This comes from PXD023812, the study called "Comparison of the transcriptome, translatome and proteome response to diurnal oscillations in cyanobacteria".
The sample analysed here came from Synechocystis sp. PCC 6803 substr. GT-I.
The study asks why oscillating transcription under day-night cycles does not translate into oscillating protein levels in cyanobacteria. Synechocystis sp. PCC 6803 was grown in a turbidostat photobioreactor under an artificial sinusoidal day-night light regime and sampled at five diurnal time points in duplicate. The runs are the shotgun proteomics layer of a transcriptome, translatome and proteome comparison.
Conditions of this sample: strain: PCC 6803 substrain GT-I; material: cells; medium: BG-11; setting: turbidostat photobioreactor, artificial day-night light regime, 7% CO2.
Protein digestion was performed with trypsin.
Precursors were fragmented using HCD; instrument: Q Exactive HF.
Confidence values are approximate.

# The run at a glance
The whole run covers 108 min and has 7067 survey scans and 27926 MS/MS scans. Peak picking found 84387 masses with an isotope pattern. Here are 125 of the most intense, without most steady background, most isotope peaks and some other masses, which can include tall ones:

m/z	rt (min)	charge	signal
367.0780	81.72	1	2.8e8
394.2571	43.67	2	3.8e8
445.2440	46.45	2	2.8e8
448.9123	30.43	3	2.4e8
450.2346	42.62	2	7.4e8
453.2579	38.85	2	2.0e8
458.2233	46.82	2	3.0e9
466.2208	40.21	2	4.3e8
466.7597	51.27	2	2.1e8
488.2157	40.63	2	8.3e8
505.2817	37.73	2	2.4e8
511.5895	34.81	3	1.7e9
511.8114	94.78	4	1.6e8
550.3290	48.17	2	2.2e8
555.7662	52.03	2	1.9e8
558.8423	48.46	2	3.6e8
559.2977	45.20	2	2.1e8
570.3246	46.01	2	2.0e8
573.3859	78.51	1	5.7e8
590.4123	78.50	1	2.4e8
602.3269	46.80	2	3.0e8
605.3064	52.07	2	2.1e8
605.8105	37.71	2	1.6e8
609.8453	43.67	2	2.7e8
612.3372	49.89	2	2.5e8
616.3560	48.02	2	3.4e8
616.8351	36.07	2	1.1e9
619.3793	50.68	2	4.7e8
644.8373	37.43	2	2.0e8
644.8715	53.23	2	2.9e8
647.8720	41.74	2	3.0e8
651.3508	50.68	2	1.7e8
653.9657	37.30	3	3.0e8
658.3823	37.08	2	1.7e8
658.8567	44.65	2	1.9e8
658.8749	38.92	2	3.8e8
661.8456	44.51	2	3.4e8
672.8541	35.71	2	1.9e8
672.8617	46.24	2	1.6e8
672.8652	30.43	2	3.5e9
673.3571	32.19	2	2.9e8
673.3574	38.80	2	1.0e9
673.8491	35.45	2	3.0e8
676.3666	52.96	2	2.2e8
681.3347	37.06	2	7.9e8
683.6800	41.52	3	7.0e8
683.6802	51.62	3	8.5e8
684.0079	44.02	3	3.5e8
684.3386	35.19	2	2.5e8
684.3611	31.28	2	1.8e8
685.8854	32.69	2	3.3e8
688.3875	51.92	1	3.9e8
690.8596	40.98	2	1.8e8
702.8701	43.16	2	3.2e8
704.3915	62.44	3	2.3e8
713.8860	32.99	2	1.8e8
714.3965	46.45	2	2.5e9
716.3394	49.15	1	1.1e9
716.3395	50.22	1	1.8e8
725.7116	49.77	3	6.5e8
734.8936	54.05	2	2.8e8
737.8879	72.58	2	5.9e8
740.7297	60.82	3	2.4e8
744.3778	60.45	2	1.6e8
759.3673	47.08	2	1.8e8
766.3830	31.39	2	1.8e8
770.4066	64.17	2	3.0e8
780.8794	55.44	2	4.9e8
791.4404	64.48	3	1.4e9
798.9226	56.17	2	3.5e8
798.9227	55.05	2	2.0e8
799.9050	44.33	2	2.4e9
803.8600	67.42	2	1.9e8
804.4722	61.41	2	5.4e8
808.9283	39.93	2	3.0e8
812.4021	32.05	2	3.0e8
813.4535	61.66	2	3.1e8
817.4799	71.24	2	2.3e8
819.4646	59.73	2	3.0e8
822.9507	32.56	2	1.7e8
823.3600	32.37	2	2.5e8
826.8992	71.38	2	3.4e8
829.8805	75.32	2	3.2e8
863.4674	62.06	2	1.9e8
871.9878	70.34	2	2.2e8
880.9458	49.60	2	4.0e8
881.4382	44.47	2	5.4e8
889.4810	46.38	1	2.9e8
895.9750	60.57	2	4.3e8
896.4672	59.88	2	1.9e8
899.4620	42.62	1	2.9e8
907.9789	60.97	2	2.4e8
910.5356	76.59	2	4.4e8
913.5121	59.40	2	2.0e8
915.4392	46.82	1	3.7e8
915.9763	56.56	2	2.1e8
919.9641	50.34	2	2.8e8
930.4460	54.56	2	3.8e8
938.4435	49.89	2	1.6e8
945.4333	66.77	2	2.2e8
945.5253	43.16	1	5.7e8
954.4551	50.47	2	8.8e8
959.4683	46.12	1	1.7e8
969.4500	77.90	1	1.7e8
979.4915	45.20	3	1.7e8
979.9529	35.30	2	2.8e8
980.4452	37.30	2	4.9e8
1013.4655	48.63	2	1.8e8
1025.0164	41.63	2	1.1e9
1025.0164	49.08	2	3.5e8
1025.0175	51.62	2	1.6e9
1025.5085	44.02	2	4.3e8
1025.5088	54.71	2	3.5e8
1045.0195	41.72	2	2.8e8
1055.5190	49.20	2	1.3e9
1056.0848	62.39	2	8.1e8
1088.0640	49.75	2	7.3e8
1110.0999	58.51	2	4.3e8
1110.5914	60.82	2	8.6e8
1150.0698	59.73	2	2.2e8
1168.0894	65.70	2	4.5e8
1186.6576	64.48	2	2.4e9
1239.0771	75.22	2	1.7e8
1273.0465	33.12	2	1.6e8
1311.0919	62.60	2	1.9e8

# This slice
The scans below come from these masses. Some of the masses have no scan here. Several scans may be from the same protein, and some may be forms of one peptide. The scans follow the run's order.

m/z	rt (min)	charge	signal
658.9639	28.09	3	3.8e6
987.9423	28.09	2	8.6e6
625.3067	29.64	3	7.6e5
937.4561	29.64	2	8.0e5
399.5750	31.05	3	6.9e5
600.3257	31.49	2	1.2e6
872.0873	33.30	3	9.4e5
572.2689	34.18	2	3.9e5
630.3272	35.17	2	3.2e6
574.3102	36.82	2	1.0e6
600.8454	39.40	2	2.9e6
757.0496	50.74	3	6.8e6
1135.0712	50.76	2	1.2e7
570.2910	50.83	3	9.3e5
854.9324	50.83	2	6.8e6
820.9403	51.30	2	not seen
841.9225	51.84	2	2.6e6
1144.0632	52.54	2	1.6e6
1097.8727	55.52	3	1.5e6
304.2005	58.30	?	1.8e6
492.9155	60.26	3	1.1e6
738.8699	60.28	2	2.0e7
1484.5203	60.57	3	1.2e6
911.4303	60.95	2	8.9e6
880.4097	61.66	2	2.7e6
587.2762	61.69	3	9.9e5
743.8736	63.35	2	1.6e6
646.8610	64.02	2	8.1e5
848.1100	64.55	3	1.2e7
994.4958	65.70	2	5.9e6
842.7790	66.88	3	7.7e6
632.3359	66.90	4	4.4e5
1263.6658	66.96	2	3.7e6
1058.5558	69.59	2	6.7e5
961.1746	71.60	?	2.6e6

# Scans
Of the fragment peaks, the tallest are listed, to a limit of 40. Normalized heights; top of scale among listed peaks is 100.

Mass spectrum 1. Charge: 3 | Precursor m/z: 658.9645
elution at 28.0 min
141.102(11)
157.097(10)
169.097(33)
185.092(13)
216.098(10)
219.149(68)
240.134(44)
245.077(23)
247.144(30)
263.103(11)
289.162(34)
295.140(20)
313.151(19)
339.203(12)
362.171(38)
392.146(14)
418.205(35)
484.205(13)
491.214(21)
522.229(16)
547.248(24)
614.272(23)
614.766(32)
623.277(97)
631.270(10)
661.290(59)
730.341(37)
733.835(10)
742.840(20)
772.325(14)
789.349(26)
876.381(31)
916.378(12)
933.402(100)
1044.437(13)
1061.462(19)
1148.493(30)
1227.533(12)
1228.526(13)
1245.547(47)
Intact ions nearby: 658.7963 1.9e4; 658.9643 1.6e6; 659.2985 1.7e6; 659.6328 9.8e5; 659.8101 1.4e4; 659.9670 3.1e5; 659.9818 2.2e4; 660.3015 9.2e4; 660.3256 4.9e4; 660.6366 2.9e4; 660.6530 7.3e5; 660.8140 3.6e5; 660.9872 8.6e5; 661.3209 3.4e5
Possible identities:
1. VFDEPAAPSQGSQNEEGGR, very high, 99%
Assignments: 141.102 -> int. PA-CO, 157.097 -> int. PS-CO, 169.097 -> int. PA, 185.092 -> int. PS, 216.098 -> int. SQ, 219.149 -> a2, 240.134 -> int. PAA, 245.077 -> int. DE, 247.144 -> b2, 263.103 -> int. FD, 289.162 -> y3, 295.140 -> int. PSQ-H2O, 313.151 -> int. PSQ, 362.171 -> b3, 392.146 -> int. FDE, 418.205 -> y4, 491.214 -> b4, 522.229 -> y10-H2O++, 547.248 -> y5, 614.272 -> y12-H2O++, 614.766 -> y12-NH3++, 623.277 -> y12++, 661.290 -> y6, 730.341 -> b7, 733.835 -> y15-H2O++, 742.840 -> y15++, 772.325 -> y7-NH3, 789.349 -> y7, 876.381 -> y8, 916.378 -> y9-NH3, 933.402 -> y9, 1044.437 -> y10-NH3, 1061.462 -> y10, 1148.493 -> y11, 1227.533 -> y12-H2O, 1228.526 -> y12-NH3, 1245.547 -> y12

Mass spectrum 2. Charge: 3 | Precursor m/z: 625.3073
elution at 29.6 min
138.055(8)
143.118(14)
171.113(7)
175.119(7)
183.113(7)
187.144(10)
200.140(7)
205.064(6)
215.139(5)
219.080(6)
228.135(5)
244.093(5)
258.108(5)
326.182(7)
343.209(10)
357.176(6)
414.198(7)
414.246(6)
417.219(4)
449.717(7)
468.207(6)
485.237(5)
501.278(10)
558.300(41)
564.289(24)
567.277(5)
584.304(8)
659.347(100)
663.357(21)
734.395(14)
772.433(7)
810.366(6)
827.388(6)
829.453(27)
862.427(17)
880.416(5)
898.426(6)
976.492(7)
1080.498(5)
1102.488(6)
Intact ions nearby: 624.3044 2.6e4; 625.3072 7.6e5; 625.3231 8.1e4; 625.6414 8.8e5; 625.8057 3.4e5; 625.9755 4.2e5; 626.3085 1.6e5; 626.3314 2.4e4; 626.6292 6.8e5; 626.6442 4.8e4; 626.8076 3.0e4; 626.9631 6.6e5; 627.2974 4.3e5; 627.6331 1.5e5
Possible identities:
1. QVEQVNEAM[Oxidation]GITGSAPAR, very high, 99%
Assignments: 143.118 -> int. GI-CO, 171.113 -> int. GI, 175.119 -> y1, 187.144 -> int. IT-CO, 200.140 -> a2, 205.064 -> int. M[Oxidation]G, 215.139 -> int. IT, 219.080 -> int. AM[Oxidation], 228.135 -> b2, 244.093 -> int. NE, 258.108 -> int. EQ, 326.182 -> y3-NH3, 343.209 -> y3, 357.176 -> b3, 414.198 -> int. VNEA, 414.246 -> y4, 468.207 -> b4-NH3, 485.237 -> b4, 501.278 -> y5, 558.300 -> y6, 567.277 -> b5-NH3, 584.304 -> b5, 659.347 -> y7, 772.433 -> y8, 810.366 -> b7-NH3, 827.388 -> b7, 829.453 -> y9, 880.416 -> b8-H2O, 898.426 -> b8, 976.492 -> y10, 1102.488 -> b10

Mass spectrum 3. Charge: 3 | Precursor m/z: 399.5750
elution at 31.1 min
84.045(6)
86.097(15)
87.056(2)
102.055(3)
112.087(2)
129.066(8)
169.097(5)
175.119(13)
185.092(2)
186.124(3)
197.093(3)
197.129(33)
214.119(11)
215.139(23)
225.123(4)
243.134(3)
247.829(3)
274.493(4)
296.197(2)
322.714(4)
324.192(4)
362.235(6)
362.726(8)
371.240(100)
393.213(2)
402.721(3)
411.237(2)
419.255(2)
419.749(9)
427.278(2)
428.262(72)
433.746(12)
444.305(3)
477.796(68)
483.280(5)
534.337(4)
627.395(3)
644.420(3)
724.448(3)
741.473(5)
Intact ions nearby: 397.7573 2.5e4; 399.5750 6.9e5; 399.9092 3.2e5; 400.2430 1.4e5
Possible identities:
1. EIVNPSIIRR, very high, 99%
Assignments: 84.045 -> immonium E-H2O, 86.097 -> immonium L/I, 87.056 -> immonium N, 102.055 -> a1, 112.087 -> immonium R-NH3, 175.119 -> y1, 185.092 -> int. PS, 186.124 -> int. VN-CO, 214.119 -> int. VN, 215.139 -> a2, 225.123 -> b2-H2O, 243.134 -> b2, 322.714 -> y5++, 324.192 -> b3-H2O, 362.235 -> y6-H2O++, 362.726 -> y6-NH3++, 371.240 -> y6++, 419.255 -> y7-H2O++, 419.749 -> y7-NH3++, 427.278 -> y3-NH3, 428.262 -> y7++, 444.305 -> y3, 477.796 -> y8++, 534.337 -> y9++, 627.395 -> y5-NH3, 644.420 -> y5, 724.448 -> y6-NH3, 741.473 -> y6

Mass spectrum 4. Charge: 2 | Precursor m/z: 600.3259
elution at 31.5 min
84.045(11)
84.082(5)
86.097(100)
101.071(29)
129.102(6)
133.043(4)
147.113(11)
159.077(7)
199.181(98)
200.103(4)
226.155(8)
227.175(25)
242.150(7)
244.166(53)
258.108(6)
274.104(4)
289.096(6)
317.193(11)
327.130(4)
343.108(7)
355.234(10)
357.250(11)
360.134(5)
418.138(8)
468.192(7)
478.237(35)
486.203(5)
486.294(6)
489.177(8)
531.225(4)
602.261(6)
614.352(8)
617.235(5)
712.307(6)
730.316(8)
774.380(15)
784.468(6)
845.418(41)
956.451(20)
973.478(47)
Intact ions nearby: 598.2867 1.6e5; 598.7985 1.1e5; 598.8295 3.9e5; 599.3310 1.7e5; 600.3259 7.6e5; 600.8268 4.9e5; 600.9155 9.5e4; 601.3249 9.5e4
Possible identities:
1. LIQAC[Carbamidomethyl]QELPK, very high, 99%
Assignments: 84.045 -> immonium E-H2O, 84.082 -> immonium K-NH3, 86.097 -> immonium L/I, 101.071 -> immonium Q, 129.102 -> y1-H2O, 133.043 -> immonium C(cam), 147.113 -> y1, 199.181 -> a2, 200.103 -> int. QA, 226.155 -> y2-H2O, 227.175 -> b2, 242.150 -> int. IQ, 244.166 -> y2, 258.108 -> int. QE, 289.096 -> int. C[Carbamidomethyl]Q, 355.234 -> b3, 357.250 -> y3, 360.134 -> int. QAC[Carbamidomethyl], 418.138 -> int. C[Carbamidomethyl]QE, 478.237 -> y8-H2O++, 486.294 -> y4, 489.177 -> int. AC[Carbamidomethyl]QE, 531.225 -> int. C[Carbamidomethyl]QEL, 614.352 -> y5, 774.380 -> y6, 845.418 -> y7, 956.451 -> y8-NH3, 973.478 -> y8

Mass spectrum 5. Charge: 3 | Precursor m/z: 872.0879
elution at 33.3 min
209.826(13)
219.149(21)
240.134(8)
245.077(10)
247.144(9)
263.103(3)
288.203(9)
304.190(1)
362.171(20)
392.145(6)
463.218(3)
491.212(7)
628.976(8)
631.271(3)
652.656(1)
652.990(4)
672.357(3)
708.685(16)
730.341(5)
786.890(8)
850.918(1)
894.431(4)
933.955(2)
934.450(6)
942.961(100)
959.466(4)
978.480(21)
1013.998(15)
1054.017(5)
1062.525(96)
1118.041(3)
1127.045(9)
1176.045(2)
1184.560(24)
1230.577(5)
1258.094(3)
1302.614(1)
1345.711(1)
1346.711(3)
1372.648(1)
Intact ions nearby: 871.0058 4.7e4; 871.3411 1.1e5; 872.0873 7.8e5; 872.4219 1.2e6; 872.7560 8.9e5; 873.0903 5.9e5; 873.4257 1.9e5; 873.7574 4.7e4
Compared with scan 1, the neutral mass is about 639.37 Da heavier. Shared peaks include scan 1's b2, b3, b4 and b7. Moved by the same mass, divided by the ion's charge: that scan's y12++ to 942.961 (y17++ here), y15++ to 1062.525 (y20++ here).
Possible identities:
1. VFDEPAAPSQGSQNEEGGRQIELR, high, 90%
Assignments: 219.149 -> a2, 240.134 -> int. PAA, 245.077 -> int. DE, 247.144 -> b2, 263.103 -> int. FD, 288.203 -> y2, 362.171 -> b3, 392.145 -> int. FDE, 463.218 -> a4, 491.212 -> b4, 730.341 -> b7, 786.890 -> y14++, 850.918 -> y15++, 894.431 -> y16++, 933.955 -> y17-H2O++, 934.450 -> y17-NH3++, 942.961 -> y17++, 978.480 -> y18++, 1013.998 -> y19++, 1054.017 -> y20-NH3++, 1062.525 -> y20++, 1118.041 -> y21-H2O++, 1127.045 -> y21++, 1176.045 -> y22-NH3++, 1184.560 -> y22++, 1258.094 -> y23++

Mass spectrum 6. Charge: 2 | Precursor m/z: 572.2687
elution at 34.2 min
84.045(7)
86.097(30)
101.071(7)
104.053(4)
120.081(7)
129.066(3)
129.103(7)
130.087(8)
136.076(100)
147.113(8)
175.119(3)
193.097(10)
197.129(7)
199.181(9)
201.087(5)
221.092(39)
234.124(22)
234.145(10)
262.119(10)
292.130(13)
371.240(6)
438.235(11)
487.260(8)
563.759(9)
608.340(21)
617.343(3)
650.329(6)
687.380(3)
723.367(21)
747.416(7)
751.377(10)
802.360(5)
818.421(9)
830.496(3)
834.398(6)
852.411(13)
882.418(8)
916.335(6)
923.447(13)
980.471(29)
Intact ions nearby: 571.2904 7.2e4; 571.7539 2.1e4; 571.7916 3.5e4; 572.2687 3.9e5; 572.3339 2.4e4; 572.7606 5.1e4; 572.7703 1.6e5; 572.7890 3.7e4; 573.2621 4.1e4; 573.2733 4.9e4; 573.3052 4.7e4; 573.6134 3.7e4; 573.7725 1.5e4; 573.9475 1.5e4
Possible identities:
1. NFMTGSAM[Oxidation]LR, high, 90%
Assignments: 86.097 -> immonium L/I, 104.053 -> immonium M, 120.081 -> immonium F, 175.119 -> y1, 234.124 -> a2, 262.119 -> b2, 371.240 -> y3-CH4SO, 563.759 -> precursor-NH3++, 650.329 -> y6, 687.380 -> y7-CH4SO, 751.377 -> y7, 818.421 -> y8-CH4SO, 882.418 -> y8

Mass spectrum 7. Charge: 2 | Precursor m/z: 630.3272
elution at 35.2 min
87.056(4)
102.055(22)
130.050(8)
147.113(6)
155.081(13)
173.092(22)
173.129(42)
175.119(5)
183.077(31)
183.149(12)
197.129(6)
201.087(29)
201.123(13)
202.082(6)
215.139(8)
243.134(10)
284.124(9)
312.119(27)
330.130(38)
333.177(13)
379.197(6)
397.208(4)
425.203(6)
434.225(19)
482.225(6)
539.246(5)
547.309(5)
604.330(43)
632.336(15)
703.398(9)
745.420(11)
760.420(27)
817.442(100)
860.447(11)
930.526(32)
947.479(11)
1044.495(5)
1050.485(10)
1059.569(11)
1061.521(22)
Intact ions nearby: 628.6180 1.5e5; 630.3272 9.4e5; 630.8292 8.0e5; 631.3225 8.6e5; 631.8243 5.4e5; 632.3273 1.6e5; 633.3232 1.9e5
Possible identities:
1. EAELGGVGLTGEK, very high, 99%
Assignments: 102.055 -> a1, 147.113 -> y1, 173.092 -> a2, 183.077 -> b2-H2O, 197.129 -> int. LT-H2O, 201.087 -> b2, 215.139 -> int. LT, 243.134 -> int. EL, 312.119 -> b3-H2O, 330.130 -> b3, 333.177 -> y3, 425.203 -> b4-H2O, 434.225 -> y4, 482.225 -> b5-H2O, 539.246 -> b6-H2O, 547.309 -> y5, 604.330 -> y6, 703.398 -> y7, 760.420 -> y8, 817.442 -> y9, 930.526 -> y10, 1059.569 -> y11

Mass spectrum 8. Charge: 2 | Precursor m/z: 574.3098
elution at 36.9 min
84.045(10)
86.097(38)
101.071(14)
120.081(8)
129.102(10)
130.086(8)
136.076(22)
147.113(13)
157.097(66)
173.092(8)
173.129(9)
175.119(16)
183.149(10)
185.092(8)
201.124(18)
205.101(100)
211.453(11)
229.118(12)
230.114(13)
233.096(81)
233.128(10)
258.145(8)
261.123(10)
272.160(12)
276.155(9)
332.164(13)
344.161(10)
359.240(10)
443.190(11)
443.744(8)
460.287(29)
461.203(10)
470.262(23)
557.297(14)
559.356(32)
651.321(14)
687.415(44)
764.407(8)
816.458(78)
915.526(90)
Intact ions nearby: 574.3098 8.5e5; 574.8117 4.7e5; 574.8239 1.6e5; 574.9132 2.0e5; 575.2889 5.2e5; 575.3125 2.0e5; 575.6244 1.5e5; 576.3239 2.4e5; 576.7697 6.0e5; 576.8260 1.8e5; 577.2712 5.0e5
Possible identities:
1. TMVEQVTALR, very high, 99%
Assignments: 84.045 -> immonium E-H2O, 86.097 -> immonium L/I, 101.071 -> immonium Q, 173.092 -> int. TA, 173.129 -> int. VT-CO, 175.119 -> y1, 201.124 -> int. VT, 205.101 -> a2, 229.118 -> int. VE, 233.096 -> b2, 272.160 -> int. VTA, 332.164 -> b3, 359.240 -> y3, 460.287 -> y4, 461.203 -> b4, 559.356 -> y5, 687.415 -> y6, 816.458 -> y7, 915.526 -> y8

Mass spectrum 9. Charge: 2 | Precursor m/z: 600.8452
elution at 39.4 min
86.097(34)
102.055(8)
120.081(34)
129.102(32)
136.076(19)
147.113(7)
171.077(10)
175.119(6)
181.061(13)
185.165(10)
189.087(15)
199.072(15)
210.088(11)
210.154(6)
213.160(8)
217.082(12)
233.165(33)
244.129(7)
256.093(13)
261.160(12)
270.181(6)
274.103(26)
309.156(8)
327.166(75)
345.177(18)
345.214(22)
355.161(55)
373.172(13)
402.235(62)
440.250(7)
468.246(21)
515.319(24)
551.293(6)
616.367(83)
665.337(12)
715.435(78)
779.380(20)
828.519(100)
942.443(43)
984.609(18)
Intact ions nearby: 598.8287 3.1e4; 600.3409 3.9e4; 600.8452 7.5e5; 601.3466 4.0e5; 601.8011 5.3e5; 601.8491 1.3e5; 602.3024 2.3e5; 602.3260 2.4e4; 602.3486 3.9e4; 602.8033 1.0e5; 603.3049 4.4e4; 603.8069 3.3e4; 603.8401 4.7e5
Possible identities:
1. ESGVLVTIGPTK, very high, 99%
Assignments: 86.097 -> immonium L/I, 102.055 -> a1, 129.102 -> y1-H2O, 147.113 -> y1, 185.165 -> int. VL-CO, 189.087 -> a2, 199.072 -> b2-H2O, 213.160 -> int. VL, 217.082 -> b2, 244.129 -> int. SGV, 256.093 -> b3-H2O, 270.181 -> int. GVL, 274.103 -> b3, 345.177 -> a4, 345.214 -> y3, 355.161 -> b4-H2O, 373.172 -> b4, 402.235 -> y4, 468.246 -> b5-H2O, 515.319 -> y5, 616.367 -> y6, 715.435 -> y7, 828.519 -> y8, 984.609 -> y10
Probable co-eluting peptide: FLYNNFQTR, 2+, precursor 601.80. Ions: 175.119 -> y1, 261.160 -> b2, 551.293 -> y4, 665.337 -> y5, 779.380 -> y6, 942.443 -> y7

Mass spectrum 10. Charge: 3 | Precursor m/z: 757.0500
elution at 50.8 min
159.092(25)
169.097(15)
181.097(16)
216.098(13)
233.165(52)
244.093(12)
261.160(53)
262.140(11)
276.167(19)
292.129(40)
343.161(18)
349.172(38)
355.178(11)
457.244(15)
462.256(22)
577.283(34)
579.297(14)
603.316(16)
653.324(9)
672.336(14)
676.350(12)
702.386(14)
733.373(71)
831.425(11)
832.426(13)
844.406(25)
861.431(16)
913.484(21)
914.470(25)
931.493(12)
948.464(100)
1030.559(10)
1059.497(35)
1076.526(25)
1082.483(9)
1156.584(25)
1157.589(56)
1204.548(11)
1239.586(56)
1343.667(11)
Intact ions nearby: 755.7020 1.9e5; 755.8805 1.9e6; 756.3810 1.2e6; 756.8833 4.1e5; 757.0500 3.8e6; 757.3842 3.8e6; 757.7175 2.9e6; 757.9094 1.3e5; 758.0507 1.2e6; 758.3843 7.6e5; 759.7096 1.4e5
Possible identities:
1. FLVNEVQTVYQSQGVDISDK, very high, 99%
Assignments: 216.098 -> int. QS, 233.165 -> a2, 244.093 -> int. NE, 261.160 -> b2, 262.140 -> y2, 292.129 -> int. YQ, 343.161 -> int. VNE, 349.172 -> y3, 457.244 -> b4-NH3, 462.256 -> y4, 577.283 -> y5, 603.316 -> b5, 676.350 -> y6, 702.386 -> b6, 733.373 -> y7, 844.406 -> y8-NH3, 861.431 -> y8, 913.484 -> b8-H2O, 914.470 -> b8-NH3, 931.493 -> b8, 948.464 -> y9, 1030.559 -> b9, 1059.497 -> y10-NH3, 1076.526 -> y10, 1239.586 -> y11

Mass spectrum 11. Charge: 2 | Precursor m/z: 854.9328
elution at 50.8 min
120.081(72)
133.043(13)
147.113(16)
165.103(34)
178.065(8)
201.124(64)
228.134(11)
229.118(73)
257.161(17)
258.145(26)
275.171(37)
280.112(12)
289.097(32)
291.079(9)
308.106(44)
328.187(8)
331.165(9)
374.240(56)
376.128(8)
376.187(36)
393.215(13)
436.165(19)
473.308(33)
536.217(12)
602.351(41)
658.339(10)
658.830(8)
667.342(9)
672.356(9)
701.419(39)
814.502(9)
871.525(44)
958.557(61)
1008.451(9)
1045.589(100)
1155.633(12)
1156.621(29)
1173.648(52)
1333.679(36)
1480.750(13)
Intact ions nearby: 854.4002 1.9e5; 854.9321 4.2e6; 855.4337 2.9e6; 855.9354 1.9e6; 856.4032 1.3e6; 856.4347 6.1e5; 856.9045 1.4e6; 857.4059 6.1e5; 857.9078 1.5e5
Possible identities:
1. DIFC[Carbamidomethyl]QSSGIVEVVQK, very high, 99%
Assignments: 120.081 -> immonium F, 133.043 -> immonium C(cam), 147.113 -> y1, 201.124 -> a2, 228.134 -> int. VQ, 229.118 -> b2, 257.161 -> y2-H2O, 258.145 -> y2-NH3, 275.171 -> y2, 280.112 -> int. FC[Carbamidomethyl]-CO, 289.097 -> int. C[Carbamidomethyl]Q, 308.106 -> int. FC[Carbamidomethyl], 328.187 -> int. VEV, 374.240 -> y3, 376.128 -> int. C[Carbamidomethyl]QS, 376.187 -> b3, 436.165 -> int. FC[Carbamidomethyl]Q, 473.308 -> y4, 536.217 -> b4, 602.351 -> y5, 658.339 -> y12-H2O++, 658.830 -> y12-NH3++, 667.342 -> y12++, 701.419 -> y6, 814.502 -> y7, 871.525 -> y8, 958.557 -> y9, 1008.451 -> b9, 1045.589 -> y10, 1155.633 -> y11-H2O, 1156.621 -> y11-NH3, 1173.648 -> y11, 1333.679 -> y12, 1480.750 -> y13

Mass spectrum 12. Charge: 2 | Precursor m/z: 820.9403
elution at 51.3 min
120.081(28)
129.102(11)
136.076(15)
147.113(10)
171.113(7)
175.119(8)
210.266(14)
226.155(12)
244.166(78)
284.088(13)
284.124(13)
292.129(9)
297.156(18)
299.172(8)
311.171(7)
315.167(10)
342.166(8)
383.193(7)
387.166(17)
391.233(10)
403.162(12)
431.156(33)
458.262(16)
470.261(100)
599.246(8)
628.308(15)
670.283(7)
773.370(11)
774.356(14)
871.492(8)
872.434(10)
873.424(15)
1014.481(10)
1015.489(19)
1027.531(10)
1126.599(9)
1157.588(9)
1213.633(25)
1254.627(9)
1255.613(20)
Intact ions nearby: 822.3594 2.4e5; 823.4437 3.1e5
Possible identities:
1. AGVSISVDDLTIPPEK, moderate, 80%
2. AGVSISVDDLTIPEPK, very low, 5%
These differ by one swap of neighbours.
Assignments under the best match: 129.102 -> y1-H2O, 147.113 -> y1, 297.156 -> b4-H2O, 315.167 -> b4, 470.261 -> y4, 1027.531 -> y9, 1126.599 -> y10, 1213.633 -> y11

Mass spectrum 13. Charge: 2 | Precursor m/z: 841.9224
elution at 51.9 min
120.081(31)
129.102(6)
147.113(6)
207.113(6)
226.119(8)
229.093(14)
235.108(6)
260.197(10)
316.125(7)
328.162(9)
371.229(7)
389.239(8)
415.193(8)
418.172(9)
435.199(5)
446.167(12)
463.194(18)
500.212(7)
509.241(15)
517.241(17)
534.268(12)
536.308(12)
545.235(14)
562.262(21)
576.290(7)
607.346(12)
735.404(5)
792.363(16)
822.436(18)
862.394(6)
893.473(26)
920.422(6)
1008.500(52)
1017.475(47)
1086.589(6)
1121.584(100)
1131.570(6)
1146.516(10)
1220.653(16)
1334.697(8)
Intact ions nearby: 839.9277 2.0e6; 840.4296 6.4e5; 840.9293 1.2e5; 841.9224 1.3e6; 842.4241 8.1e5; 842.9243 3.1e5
Possible identities:
1. FSNNVLDASQAFELK, very high, 99%
Assignments: 120.081 -> immonium F, 129.102 -> y1-H2O, 147.113 -> y1, 207.113 -> a2, 229.093 -> int. NN, 235.108 -> b2, 260.197 -> y2, 316.125 -> int. SNN, 328.162 -> int. NNV, 371.229 -> y3-H2O, 389.239 -> y3, 415.193 -> int. SNNV, 435.199 -> a4, 446.167 -> b4-NH3, 463.194 -> b4, 534.268 -> a5, 536.308 -> y4, 545.235 -> b5-NH3, 562.262 -> b5, 607.346 -> y5, 735.404 -> y6, 822.436 -> y7, 893.473 -> y8, 1008.500 -> y9, 1121.584 -> y10, 1220.653 -> y11, 1334.697 -> y12
Probable co-eluting peptide: VLDGGIGVFC[Carbamidomethyl]GSGGVEPQSETNWR, 3+, precursor 841.06. Ions: 576.290 -> y4, 792.363 -> y6, 920.422 -> y7, 1017.475 -> y8, 1146.516 -> y9

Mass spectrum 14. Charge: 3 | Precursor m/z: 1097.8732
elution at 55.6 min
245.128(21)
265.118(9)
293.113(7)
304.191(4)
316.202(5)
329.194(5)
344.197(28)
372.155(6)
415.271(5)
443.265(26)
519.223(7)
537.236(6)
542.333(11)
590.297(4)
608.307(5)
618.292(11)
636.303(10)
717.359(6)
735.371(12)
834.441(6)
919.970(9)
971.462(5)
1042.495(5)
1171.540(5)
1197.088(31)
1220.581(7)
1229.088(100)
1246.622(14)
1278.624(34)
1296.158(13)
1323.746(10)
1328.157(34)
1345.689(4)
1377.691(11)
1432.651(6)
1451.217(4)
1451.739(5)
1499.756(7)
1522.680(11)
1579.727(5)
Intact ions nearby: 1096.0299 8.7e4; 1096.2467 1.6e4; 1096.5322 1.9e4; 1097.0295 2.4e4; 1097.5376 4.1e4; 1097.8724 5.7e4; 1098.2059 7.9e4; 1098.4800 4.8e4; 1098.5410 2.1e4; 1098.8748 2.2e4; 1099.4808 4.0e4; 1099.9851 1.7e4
Possible identities:
1. EYPFVVVPTGTM[Oxidation]DERDDQPQLSQLSLPGR with an M+1 precursor, high, 90%
Assignments: 245.128 -> int. PF, 265.118 -> a2, 293.113 -> b2, 329.194 -> y3, 344.197 -> int. PFV, 372.155 -> b3-H2O, 443.265 -> int. PFVV, 519.223 -> b4-H2O, 537.236 -> b4, 542.333 -> int. PFVVV, 608.307 -> a5, 618.292 -> b5-H2O, 636.303 -> b5, 717.359 -> b6-H2O, 735.371 -> b6, 834.441 -> b7, 919.970 -> y16++, 1042.495 -> y18-NH3++, 1197.088 -> y22-CH4SO++, 1220.581 -> y22-NH3++, 1229.088 -> y22++, 1246.622 -> y23-CH4SO++, 1278.624 -> y23++, 1296.158 -> y24-CH4SO++, 1323.746 -> y12, 1328.157 -> y24++, 1345.689 -> y25-CH4SO++, 1377.691 -> y25++, 1451.217 -> y26++, 1499.756 -> y27++

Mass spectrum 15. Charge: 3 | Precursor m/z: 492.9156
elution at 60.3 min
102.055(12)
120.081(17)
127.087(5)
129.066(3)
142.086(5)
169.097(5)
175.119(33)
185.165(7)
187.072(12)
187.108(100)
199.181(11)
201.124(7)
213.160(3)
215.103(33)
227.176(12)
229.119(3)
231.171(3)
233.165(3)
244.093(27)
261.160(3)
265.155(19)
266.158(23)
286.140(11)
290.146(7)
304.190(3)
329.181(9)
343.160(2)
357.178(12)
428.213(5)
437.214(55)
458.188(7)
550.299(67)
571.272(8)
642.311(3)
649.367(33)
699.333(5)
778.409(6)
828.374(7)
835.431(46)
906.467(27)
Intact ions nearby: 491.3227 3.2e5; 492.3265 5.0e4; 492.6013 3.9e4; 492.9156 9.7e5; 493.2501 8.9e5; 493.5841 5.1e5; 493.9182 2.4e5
Possible identities:
1. DVAGDLAGEVLFDR, very high, 99%
Assignments: 102.055 -> immonium E, 120.081 -> immonium F, 129.066 -> int. AG, 175.119 -> y1, 185.165 -> int. VL-CO, 187.072 -> int. GE, 187.108 -> a2, 201.124 -> int. DL-CO, 213.160 -> int. VL, 215.103 -> b2, 229.119 -> int. DL, 233.165 -> int. LF-CO, 244.093 -> int. AGD, 261.160 -> int. LF, 286.140 -> b3, 290.146 -> y2, 343.160 -> b4, 357.178 -> int. AGDL, 437.214 -> y3, 458.188 -> b5, 550.299 -> y4, 571.272 -> b6, 642.311 -> b7, 649.367 -> y5, 699.333 -> b8, 778.409 -> y6, 828.374 -> b9, 835.431 -> y7, 906.467 -> y8

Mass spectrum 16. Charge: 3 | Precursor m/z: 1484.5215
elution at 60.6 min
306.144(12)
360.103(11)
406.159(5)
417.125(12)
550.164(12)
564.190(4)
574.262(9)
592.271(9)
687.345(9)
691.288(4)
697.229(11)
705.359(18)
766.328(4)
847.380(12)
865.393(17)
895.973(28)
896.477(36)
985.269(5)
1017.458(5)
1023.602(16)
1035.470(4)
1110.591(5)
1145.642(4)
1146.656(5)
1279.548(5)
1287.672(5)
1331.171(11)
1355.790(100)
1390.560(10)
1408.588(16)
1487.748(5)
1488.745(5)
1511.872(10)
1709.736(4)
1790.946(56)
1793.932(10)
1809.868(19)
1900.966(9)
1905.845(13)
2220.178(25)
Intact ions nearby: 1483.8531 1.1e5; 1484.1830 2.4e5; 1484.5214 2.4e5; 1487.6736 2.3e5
Possible identities:
1. AYAGTQLSQDDEEFEETYDTDEDDFDM[Oxidation]DDDDDFGDDED with an M+3 precursor, low, 60%
2. anything else, low, 40%
Assignments: 306.144 -> b3, 360.103 -> y3-H2O, 406.159 -> int. EEF, 417.125 -> int. GDDE, 550.164 -> y5, 574.262 -> b6-H2O, 592.271 -> b6, 687.345 -> b7-H2O, 697.229 -> y6, 705.359 -> b7, 1017.458 -> b10-H2O, 1035.470 -> b10, 1279.548 -> b12, 1390.560 -> b13-H2O, 1408.588 -> b13

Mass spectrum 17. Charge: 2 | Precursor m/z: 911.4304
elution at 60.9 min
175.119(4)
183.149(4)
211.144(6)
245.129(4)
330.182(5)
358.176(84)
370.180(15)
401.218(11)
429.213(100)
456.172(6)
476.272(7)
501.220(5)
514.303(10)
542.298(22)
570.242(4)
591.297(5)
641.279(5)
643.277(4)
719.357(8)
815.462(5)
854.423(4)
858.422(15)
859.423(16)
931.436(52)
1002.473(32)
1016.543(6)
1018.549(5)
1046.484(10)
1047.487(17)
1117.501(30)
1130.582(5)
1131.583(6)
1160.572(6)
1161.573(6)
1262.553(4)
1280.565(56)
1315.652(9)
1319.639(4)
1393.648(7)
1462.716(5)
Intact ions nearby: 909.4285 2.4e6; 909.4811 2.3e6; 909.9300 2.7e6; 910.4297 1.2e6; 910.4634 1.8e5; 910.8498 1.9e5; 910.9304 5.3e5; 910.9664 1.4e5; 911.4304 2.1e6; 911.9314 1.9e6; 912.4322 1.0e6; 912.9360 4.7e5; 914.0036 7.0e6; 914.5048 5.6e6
Possible identities:
1. [Gln->pyro-Glu]-QVFAIYDAPDQDTVEK, very high, 99%
Assignments: 330.182 -> a3, 358.176 -> b3, 401.218 -> a4, 429.213 -> b4, 456.172 -> int. PDQD, 476.272 -> y4, 514.303 -> a5, 542.298 -> b5, 591.297 -> y5, 719.357 -> y6, 931.436 -> y8, 1002.473 -> y9, 1117.501 -> y10, 1262.553 -> y11-H2O, 1280.565 -> y11, 1393.648 -> y12

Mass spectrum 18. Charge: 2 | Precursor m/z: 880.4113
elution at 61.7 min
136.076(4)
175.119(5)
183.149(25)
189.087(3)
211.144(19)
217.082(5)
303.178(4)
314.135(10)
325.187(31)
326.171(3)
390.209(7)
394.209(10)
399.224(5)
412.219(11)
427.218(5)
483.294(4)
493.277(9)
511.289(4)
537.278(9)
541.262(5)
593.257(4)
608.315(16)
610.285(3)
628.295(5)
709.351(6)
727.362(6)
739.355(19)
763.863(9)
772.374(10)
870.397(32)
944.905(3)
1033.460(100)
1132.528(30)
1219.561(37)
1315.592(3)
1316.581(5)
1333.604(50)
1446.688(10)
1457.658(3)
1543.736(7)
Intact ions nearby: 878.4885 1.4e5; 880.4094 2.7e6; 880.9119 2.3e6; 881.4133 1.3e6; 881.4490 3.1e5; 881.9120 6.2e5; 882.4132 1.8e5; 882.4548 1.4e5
Possible identities:
1. TDPLNSVYMMAFSGAR, very high, 99%
Assignments: 136.076 -> immonium Y, 175.119 -> y1, 183.149 -> int. PL-CO, 189.087 -> a2, 211.144 -> int. PL, 217.082 -> b2, 303.178 -> y3, 314.135 -> b3, 325.187 -> int. PLN, 326.171 -> int. DPL, 390.209 -> y4, 399.224 -> a4, 412.219 -> int. PLNS, 427.218 -> b4, 511.289 -> int. PLNSV, 537.278 -> y5, 541.262 -> b5, 608.315 -> y6, 610.285 -> y11++, 628.295 -> b6, 709.351 -> b7-H2O, 727.362 -> b7, 739.355 -> y7, 763.863 -> y14-NH3++, 772.374 -> y14++, 870.397 -> y8, 1033.460 -> y9, 1132.528 -> y10, 1219.561 -> y11, 1315.592 -> y12-H2O, 1316.581 -> y12-NH3, 1333.604 -> y12, 1446.688 -> y13, 1543.736 -> y14

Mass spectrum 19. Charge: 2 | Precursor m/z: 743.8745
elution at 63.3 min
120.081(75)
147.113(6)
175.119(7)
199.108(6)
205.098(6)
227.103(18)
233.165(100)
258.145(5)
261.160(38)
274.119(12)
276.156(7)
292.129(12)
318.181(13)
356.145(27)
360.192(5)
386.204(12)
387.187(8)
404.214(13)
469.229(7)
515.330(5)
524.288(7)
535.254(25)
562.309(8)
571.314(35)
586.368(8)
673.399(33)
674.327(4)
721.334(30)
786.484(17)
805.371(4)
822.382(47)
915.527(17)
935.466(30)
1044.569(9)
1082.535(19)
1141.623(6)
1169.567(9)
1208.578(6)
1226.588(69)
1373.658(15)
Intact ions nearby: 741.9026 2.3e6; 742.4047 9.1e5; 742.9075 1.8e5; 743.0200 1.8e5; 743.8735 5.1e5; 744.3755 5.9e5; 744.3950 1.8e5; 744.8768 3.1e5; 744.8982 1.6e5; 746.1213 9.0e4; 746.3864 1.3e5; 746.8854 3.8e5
Possible identities:
1. IFGSFLTWMQEK, very high, 99%
Assignments: 120.081 -> immonium F, 147.113 -> y1, 205.098 -> int. FG, 233.165 -> a2, 258.145 -> y2-H2O, 261.160 -> b2, 274.119 -> int. FGS-H2O, 276.156 -> y2, 292.129 -> int. FGS, 318.181 -> b3, 386.204 -> y3-H2O, 387.187 -> y3-NH3, 404.214 -> y3, 535.254 -> y4, 721.334 -> y5, 822.382 -> y6, 935.466 -> y7, 1082.535 -> y8, 1169.567 -> y9, 1208.578 -> y10-H2O, 1226.588 -> y10, 1373.658 -> y11

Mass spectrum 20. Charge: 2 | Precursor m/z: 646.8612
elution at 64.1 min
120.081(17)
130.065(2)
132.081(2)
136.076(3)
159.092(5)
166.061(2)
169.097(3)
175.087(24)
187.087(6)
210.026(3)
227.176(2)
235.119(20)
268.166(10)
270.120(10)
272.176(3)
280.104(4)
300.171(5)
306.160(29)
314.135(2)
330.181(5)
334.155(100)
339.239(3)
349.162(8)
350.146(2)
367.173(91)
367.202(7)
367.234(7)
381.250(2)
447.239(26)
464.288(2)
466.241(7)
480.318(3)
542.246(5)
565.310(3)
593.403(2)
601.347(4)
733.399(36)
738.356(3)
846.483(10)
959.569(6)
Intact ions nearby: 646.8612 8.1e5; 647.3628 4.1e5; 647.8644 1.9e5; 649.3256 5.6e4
Possible identities:
1. FWILPAVVPHN, very high, 99%
Assignments: 120.081 -> immonium F, 159.092 -> immonium W, 169.097 -> int. PA, 227.176 -> int. IL, 235.119 -> int. PH, 268.166 -> int. PAV, 270.120 -> y2, 272.176 -> int. WI-CO, 300.171 -> int. WI, 306.160 -> a2, 334.155 -> b2, 349.162 -> y3-H2O, 350.146 -> y3-NH3, 367.173 -> y3, 367.202 -> y7++, 367.234 -> int. PAVV, 381.250 -> int. LPAV, 447.239 -> b3, 464.288 -> int. PAVVP, 466.241 -> y4, 565.310 -> y5, 601.347 -> int. PAVVPH, 733.399 -> y7, 846.483 -> y8, 959.569 -> y9

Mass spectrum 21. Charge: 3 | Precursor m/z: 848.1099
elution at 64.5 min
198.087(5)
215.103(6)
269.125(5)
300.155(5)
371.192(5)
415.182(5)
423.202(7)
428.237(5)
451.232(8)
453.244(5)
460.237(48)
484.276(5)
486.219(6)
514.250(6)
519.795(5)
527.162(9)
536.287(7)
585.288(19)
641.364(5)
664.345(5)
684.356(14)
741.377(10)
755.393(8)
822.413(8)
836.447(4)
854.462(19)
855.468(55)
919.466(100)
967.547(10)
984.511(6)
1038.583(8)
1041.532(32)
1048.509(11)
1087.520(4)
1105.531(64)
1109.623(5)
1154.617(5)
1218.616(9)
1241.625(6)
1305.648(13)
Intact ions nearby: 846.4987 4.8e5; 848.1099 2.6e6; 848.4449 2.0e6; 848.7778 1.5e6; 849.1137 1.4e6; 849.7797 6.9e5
Possible identities:
1. VDLGEAVGIIAAQSIGEPGTQLTM[Oxidation]R, very high, 99%
Assignments: 215.103 -> b2, 300.155 -> int. LGE, 371.192 -> int. LGEA, 415.182 -> int. DLGE, 423.202 -> y3, 428.237 -> y8-CH4SO++, 451.232 -> y8-H2O++, 460.237 -> y8++, 514.250 -> b5, 536.287 -> y4, 585.288 -> b6, 664.345 -> y5, 684.356 -> b7, 741.377 -> b8, 822.413 -> y7, 836.447 -> b9-H2O, 854.462 -> b9, 855.468 -> y8-CH4SO, 919.466 -> y8, 967.547 -> b10, 984.511 -> y9-CH4SO, 1038.583 -> b11, 1041.532 -> y10-CH4SO, 1048.509 -> y9, 1087.520 -> y10-H2O, 1105.531 -> y10, 1109.623 -> b12, 1154.617 -> y11-CH4SO, 1218.616 -> y11, 1305.648 -> y12

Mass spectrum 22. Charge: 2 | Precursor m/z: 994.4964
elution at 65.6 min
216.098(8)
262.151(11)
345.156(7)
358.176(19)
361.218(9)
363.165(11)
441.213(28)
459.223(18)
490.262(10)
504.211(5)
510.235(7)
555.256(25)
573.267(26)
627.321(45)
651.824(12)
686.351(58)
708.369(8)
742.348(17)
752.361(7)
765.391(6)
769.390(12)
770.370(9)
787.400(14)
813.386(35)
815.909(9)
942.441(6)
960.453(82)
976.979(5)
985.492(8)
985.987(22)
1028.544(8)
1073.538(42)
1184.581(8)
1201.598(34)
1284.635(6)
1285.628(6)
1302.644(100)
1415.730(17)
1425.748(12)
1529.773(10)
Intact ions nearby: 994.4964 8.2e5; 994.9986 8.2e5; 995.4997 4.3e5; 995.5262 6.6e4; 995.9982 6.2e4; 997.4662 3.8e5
Possible identities:
1. [Gln->pyro-Glu]-QVFTNITQIFADHEVSR, very high, 99%
Assignments: 216.098 -> int. TN, 262.151 -> y2, 345.156 -> int. FTN-H2O, 358.176 -> b3, 361.218 -> y3, 363.165 -> int. FTN, 441.213 -> b4-H2O, 459.223 -> b4, 490.262 -> y4, 555.256 -> b5-H2O, 573.267 -> b5, 627.321 -> y5, 651.824 -> y11++, 686.351 -> b6, 708.369 -> y12++, 742.348 -> y6, 765.391 -> y13++, 769.390 -> b7-H2O, 770.370 -> b7-NH3, 787.400 -> b7, 813.386 -> y7, 815.909 -> y14++, 942.441 -> y8-H2O, 960.453 -> y8, 985.492 -> precursor-H2O++, 985.987 -> precursor-NH3++, 1028.544 -> b9, 1073.538 -> y9, 1184.581 -> y10-NH3, 1201.598 -> y10, 1284.635 -> y11-H2O, 1285.628 -> y11-NH3, 1302.644 -> y11, 1415.730 -> y12, 1529.773 -> y13

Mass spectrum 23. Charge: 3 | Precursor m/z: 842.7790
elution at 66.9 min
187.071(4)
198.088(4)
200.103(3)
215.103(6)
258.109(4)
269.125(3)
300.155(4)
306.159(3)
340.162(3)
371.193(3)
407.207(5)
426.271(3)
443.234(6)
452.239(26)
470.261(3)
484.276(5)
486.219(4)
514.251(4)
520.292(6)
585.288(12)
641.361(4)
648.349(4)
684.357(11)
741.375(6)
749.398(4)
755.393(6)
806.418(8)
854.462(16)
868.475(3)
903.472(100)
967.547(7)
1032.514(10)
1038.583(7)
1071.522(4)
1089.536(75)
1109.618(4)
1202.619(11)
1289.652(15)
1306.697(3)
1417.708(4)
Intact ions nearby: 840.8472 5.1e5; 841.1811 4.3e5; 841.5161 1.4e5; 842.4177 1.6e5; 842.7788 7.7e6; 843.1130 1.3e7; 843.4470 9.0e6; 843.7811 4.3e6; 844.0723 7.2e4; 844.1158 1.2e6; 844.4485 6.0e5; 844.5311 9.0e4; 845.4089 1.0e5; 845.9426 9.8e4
Against scan 21, this peptide measures about 15.99 Da lighter. Recurring here: that scan's b5, b6, b7, b8, b9, b10, b11 and b12. Shifted by that mass: scan 21's y3 to 407.207, y4 to 520.292, y5 to 648.349, y7 to 806.418, y8 to 903.472.
Possible identities:
1. VDLGEAVGIIAAQSIGEPGTQLTMR, very high, 99%
Assignments: 187.071 -> int. GE, 200.103 -> int. AQ, 215.103 -> b2, 258.109 -> int. GEA, 300.155 -> int. LGE, 306.159 -> y2, 371.193 -> int. LGEA, 407.207 -> y3, 443.234 -> y8-H2O++, 452.239 -> y8++, 514.251 -> b5, 520.292 -> y4, 585.288 -> b6, 648.349 -> y5, 684.357 -> b7, 741.375 -> b8, 749.398 -> y6, 806.418 -> y7, 854.462 -> b9, 903.472 -> y8, 967.547 -> b10, 1032.514 -> y9, 1038.583 -> b11, 1071.522 -> y10-H2O, 1089.536 -> y10, 1109.618 -> b12, 1202.619 -> y11, 1289.652 -> y12, 1306.697 -> b14-H2O, 1417.708 -> y13

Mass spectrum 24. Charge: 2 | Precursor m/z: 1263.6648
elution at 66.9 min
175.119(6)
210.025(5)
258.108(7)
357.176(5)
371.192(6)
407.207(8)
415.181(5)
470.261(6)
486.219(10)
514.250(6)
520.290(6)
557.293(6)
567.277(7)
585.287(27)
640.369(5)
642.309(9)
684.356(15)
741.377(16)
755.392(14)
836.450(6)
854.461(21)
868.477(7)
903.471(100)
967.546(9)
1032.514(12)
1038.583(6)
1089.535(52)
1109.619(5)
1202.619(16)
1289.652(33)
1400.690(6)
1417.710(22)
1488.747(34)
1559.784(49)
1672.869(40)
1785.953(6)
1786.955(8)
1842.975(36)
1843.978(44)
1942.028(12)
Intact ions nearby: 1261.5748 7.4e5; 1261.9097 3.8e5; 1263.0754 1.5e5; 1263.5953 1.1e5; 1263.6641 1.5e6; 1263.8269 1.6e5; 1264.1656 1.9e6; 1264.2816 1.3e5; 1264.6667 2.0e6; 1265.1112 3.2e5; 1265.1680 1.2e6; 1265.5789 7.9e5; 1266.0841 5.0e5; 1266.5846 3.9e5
The same neutral mass as scan 23, in a different charge state and at about the same time. Recurring here: scan 23's y3, y4, y8, y9, y10, y11, y12 and y13.
Possible identities:
1. VDLGEAVGIIAAQSIGEPGTQLTMR, very high, 99%
Assignments: 175.119 -> y1, 258.108 -> int. GEA, 357.176 -> int. GEAV, 371.192 -> int. LGEA, 407.207 -> y3, 415.181 -> int. DLGE, 514.250 -> b5, 520.290 -> y4, 557.293 -> a6, 567.277 -> b6-H2O, 585.287 -> b6, 684.356 -> b7, 741.377 -> b8, 836.450 -> b9-H2O, 854.461 -> b9, 903.471 -> y8, 967.546 -> b10, 1032.514 -> y9, 1038.583 -> b11, 1089.535 -> y10, 1109.619 -> b12, 1202.619 -> y11, 1289.652 -> y12, 1400.690 -> y13-NH3, 1417.710 -> y13, 1488.747 -> y14, 1559.784 -> y15, 1672.869 -> y16, 1785.953 -> y17, 1786.955 -> y17 isotope, 1842.975 -> y18, 1843.978 -> y18 isotope, 1942.028 -> y19

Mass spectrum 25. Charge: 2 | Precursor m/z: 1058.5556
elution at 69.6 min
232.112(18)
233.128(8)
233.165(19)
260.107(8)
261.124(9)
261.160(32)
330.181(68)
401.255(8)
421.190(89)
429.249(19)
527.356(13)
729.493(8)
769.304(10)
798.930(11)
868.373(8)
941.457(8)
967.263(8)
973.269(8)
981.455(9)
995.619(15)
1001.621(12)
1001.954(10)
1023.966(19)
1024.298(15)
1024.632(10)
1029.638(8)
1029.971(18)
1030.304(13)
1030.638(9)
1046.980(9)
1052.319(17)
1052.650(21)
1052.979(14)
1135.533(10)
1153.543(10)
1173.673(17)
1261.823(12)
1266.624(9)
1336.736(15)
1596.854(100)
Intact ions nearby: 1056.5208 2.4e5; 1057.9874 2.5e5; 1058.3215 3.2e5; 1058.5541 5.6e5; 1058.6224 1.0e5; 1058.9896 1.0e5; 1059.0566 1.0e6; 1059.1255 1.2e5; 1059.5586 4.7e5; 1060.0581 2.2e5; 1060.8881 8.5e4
Possible identities:
1. IFC[Carbamidomethyl]VPYYTEDVLTAIAIK, high, 90%
Assignments: 232.112 -> int. C[Carbamidomethyl]V-CO, 233.128 -> int. PY-CO, 233.165 -> a2, 260.107 -> int. C[Carbamidomethyl]V, 261.124 -> int. PY, 261.160 -> b2, 421.190 -> b3, 729.493 -> y7, 769.304 -> int. PYYTED, 798.930 -> y14++, 1173.673 -> y11, 1336.736 -> y12, 1596.854 -> y14

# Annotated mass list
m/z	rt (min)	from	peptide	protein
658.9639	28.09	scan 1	VFDEPAAPSQGSQNEEGGR	rpoC2
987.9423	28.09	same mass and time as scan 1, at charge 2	VFDEPAAPSQGSQNEEGGR	rpoC2
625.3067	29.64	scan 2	QVEQVNEAM[Oxidation]GITGSAPAR	rpoC2
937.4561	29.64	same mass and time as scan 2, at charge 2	QVEQVNEAM[Oxidation]GITGSAPAR	rpoC2
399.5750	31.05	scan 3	EIVNPSIIRR	ccmK1
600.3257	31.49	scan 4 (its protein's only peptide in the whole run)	LIQAC[Carbamidomethyl]QELPK	miaB (rests on one peptide)
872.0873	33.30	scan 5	VFDEPAAPSQGSQNEEGGRQIELR	rpoC2
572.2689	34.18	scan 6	NFMTGSAM[Oxidation]LR	prlC
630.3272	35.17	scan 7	EAELGGVGLTGEK	prlC
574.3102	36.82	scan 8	TMVEQVTALR	Uncharacterized AAA domain-containing protein ycf46 (Q55589)
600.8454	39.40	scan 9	ESGVLVTIGPTK	Ssl2595 protein (P73587)
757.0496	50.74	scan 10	FLVNEVQTVYQSQGVDISDK	rpoC2
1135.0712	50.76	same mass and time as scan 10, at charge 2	FLVNEVQTVYQSQGVDISDK	rpoC2
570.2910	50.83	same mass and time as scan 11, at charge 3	DIFC[Carbamidomethyl]QSSGIVEVVQK	rpoC2
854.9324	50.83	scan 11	DIFC[Carbamidomethyl]QSSGIVEVVQK	rpoC2
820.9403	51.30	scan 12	AGVSISVDDLTIPPEK (uncertain)	rpoC2, if the peptide is right
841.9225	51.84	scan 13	FSNNVLDASQAFELK	prlC
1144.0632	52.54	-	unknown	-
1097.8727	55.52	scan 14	EYPFVVVPTGTM[Oxidation]DERDDQPQLSQLSLPGR with an M+1 precursor	Slr0907 protein (Q55374)
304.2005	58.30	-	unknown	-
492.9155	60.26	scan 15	DVAGDLAGEVLFDR	rpoC2
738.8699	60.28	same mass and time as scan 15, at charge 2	DVAGDLAGEVLFDR	rpoC2
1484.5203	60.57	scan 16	AYAGTQLSQDDEEFEETYDTDEDDFDM[Oxidation]DDDDDFGDDED with an M+3 precursor (uncertain)	rpoC2, if the peptide is right
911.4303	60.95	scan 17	[Gln->pyro-Glu]-QVFAIYDAPDQDTVEK	Ssl2595 protein (P73587)
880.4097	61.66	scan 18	TDPLNSVYMMAFSGAR	rpoC2
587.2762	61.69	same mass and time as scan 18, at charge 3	TDPLNSVYMMAFSGAR	rpoC2
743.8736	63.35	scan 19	IFGSFLTWMQEK	Uncharacterized AAA domain-containing protein ycf46 (Q55589)
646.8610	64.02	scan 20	FWILPAVVPHN	Slr0907 protein (Q55374)
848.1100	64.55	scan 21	VDLGEAVGIIAAQSIGEPGTQLTM[Oxidation]R	rpoC2
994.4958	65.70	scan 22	[Gln->pyro-Glu]-QVFTNITQIFADHEVSR	Slr0907 protein (Q55374)
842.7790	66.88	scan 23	VDLGEAVGIIAAQSIGEPGTQLTMR	rpoC2
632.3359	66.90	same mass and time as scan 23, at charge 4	VDLGEAVGIIAAQSIGEPGTQLTMR	rpoC2
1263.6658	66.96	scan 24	VDLGEAVGIIAAQSIGEPGTQLTMR	rpoC2
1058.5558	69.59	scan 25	IFC[Carbamidomethyl]VPYYTEDVLTAIAIK	Slr0907 protein (Q55374)
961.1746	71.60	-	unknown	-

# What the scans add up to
- Scans 1, 2, 5, 10, 11, 15, 18, 21, 23 and 24: 8 peptides of DNA-directed RNA polymerase subunit beta' (rpoC2, P73334). These scans cover residues 116-131, 307-331, 437-450, 649-663, 733-756, 1092-1111 and 1144-1161 of its 1317 residues. Scans 12 and 16 may belong here too.
- Scans 6, 7 and 13: 3 peptides of oligopeptidase A (prlC, P74571). These scans cover residues 159-171, 189-203 and 567-576 of its 713 residues.
- Scans 8 and 19: 2 peptides of Uncharacterized AAA domain-containing protein ycf46 (slr0374, Q55589). These scans cover residues 348-359 and 470-479 of its 501 residues.
- Scans 9 and 17: 2 peptides of Ssl2595 protein (ssl2595, P73587). These scans cover residues 34-45 and 49-64 of its 89 residues.
- Scans 14, 20, 22 and 25: 4 peptides of Slr0907 protein (slr0907, Q55374). These scans cover residues 462-496, 552-562 and 647-675 of its 1014 residues.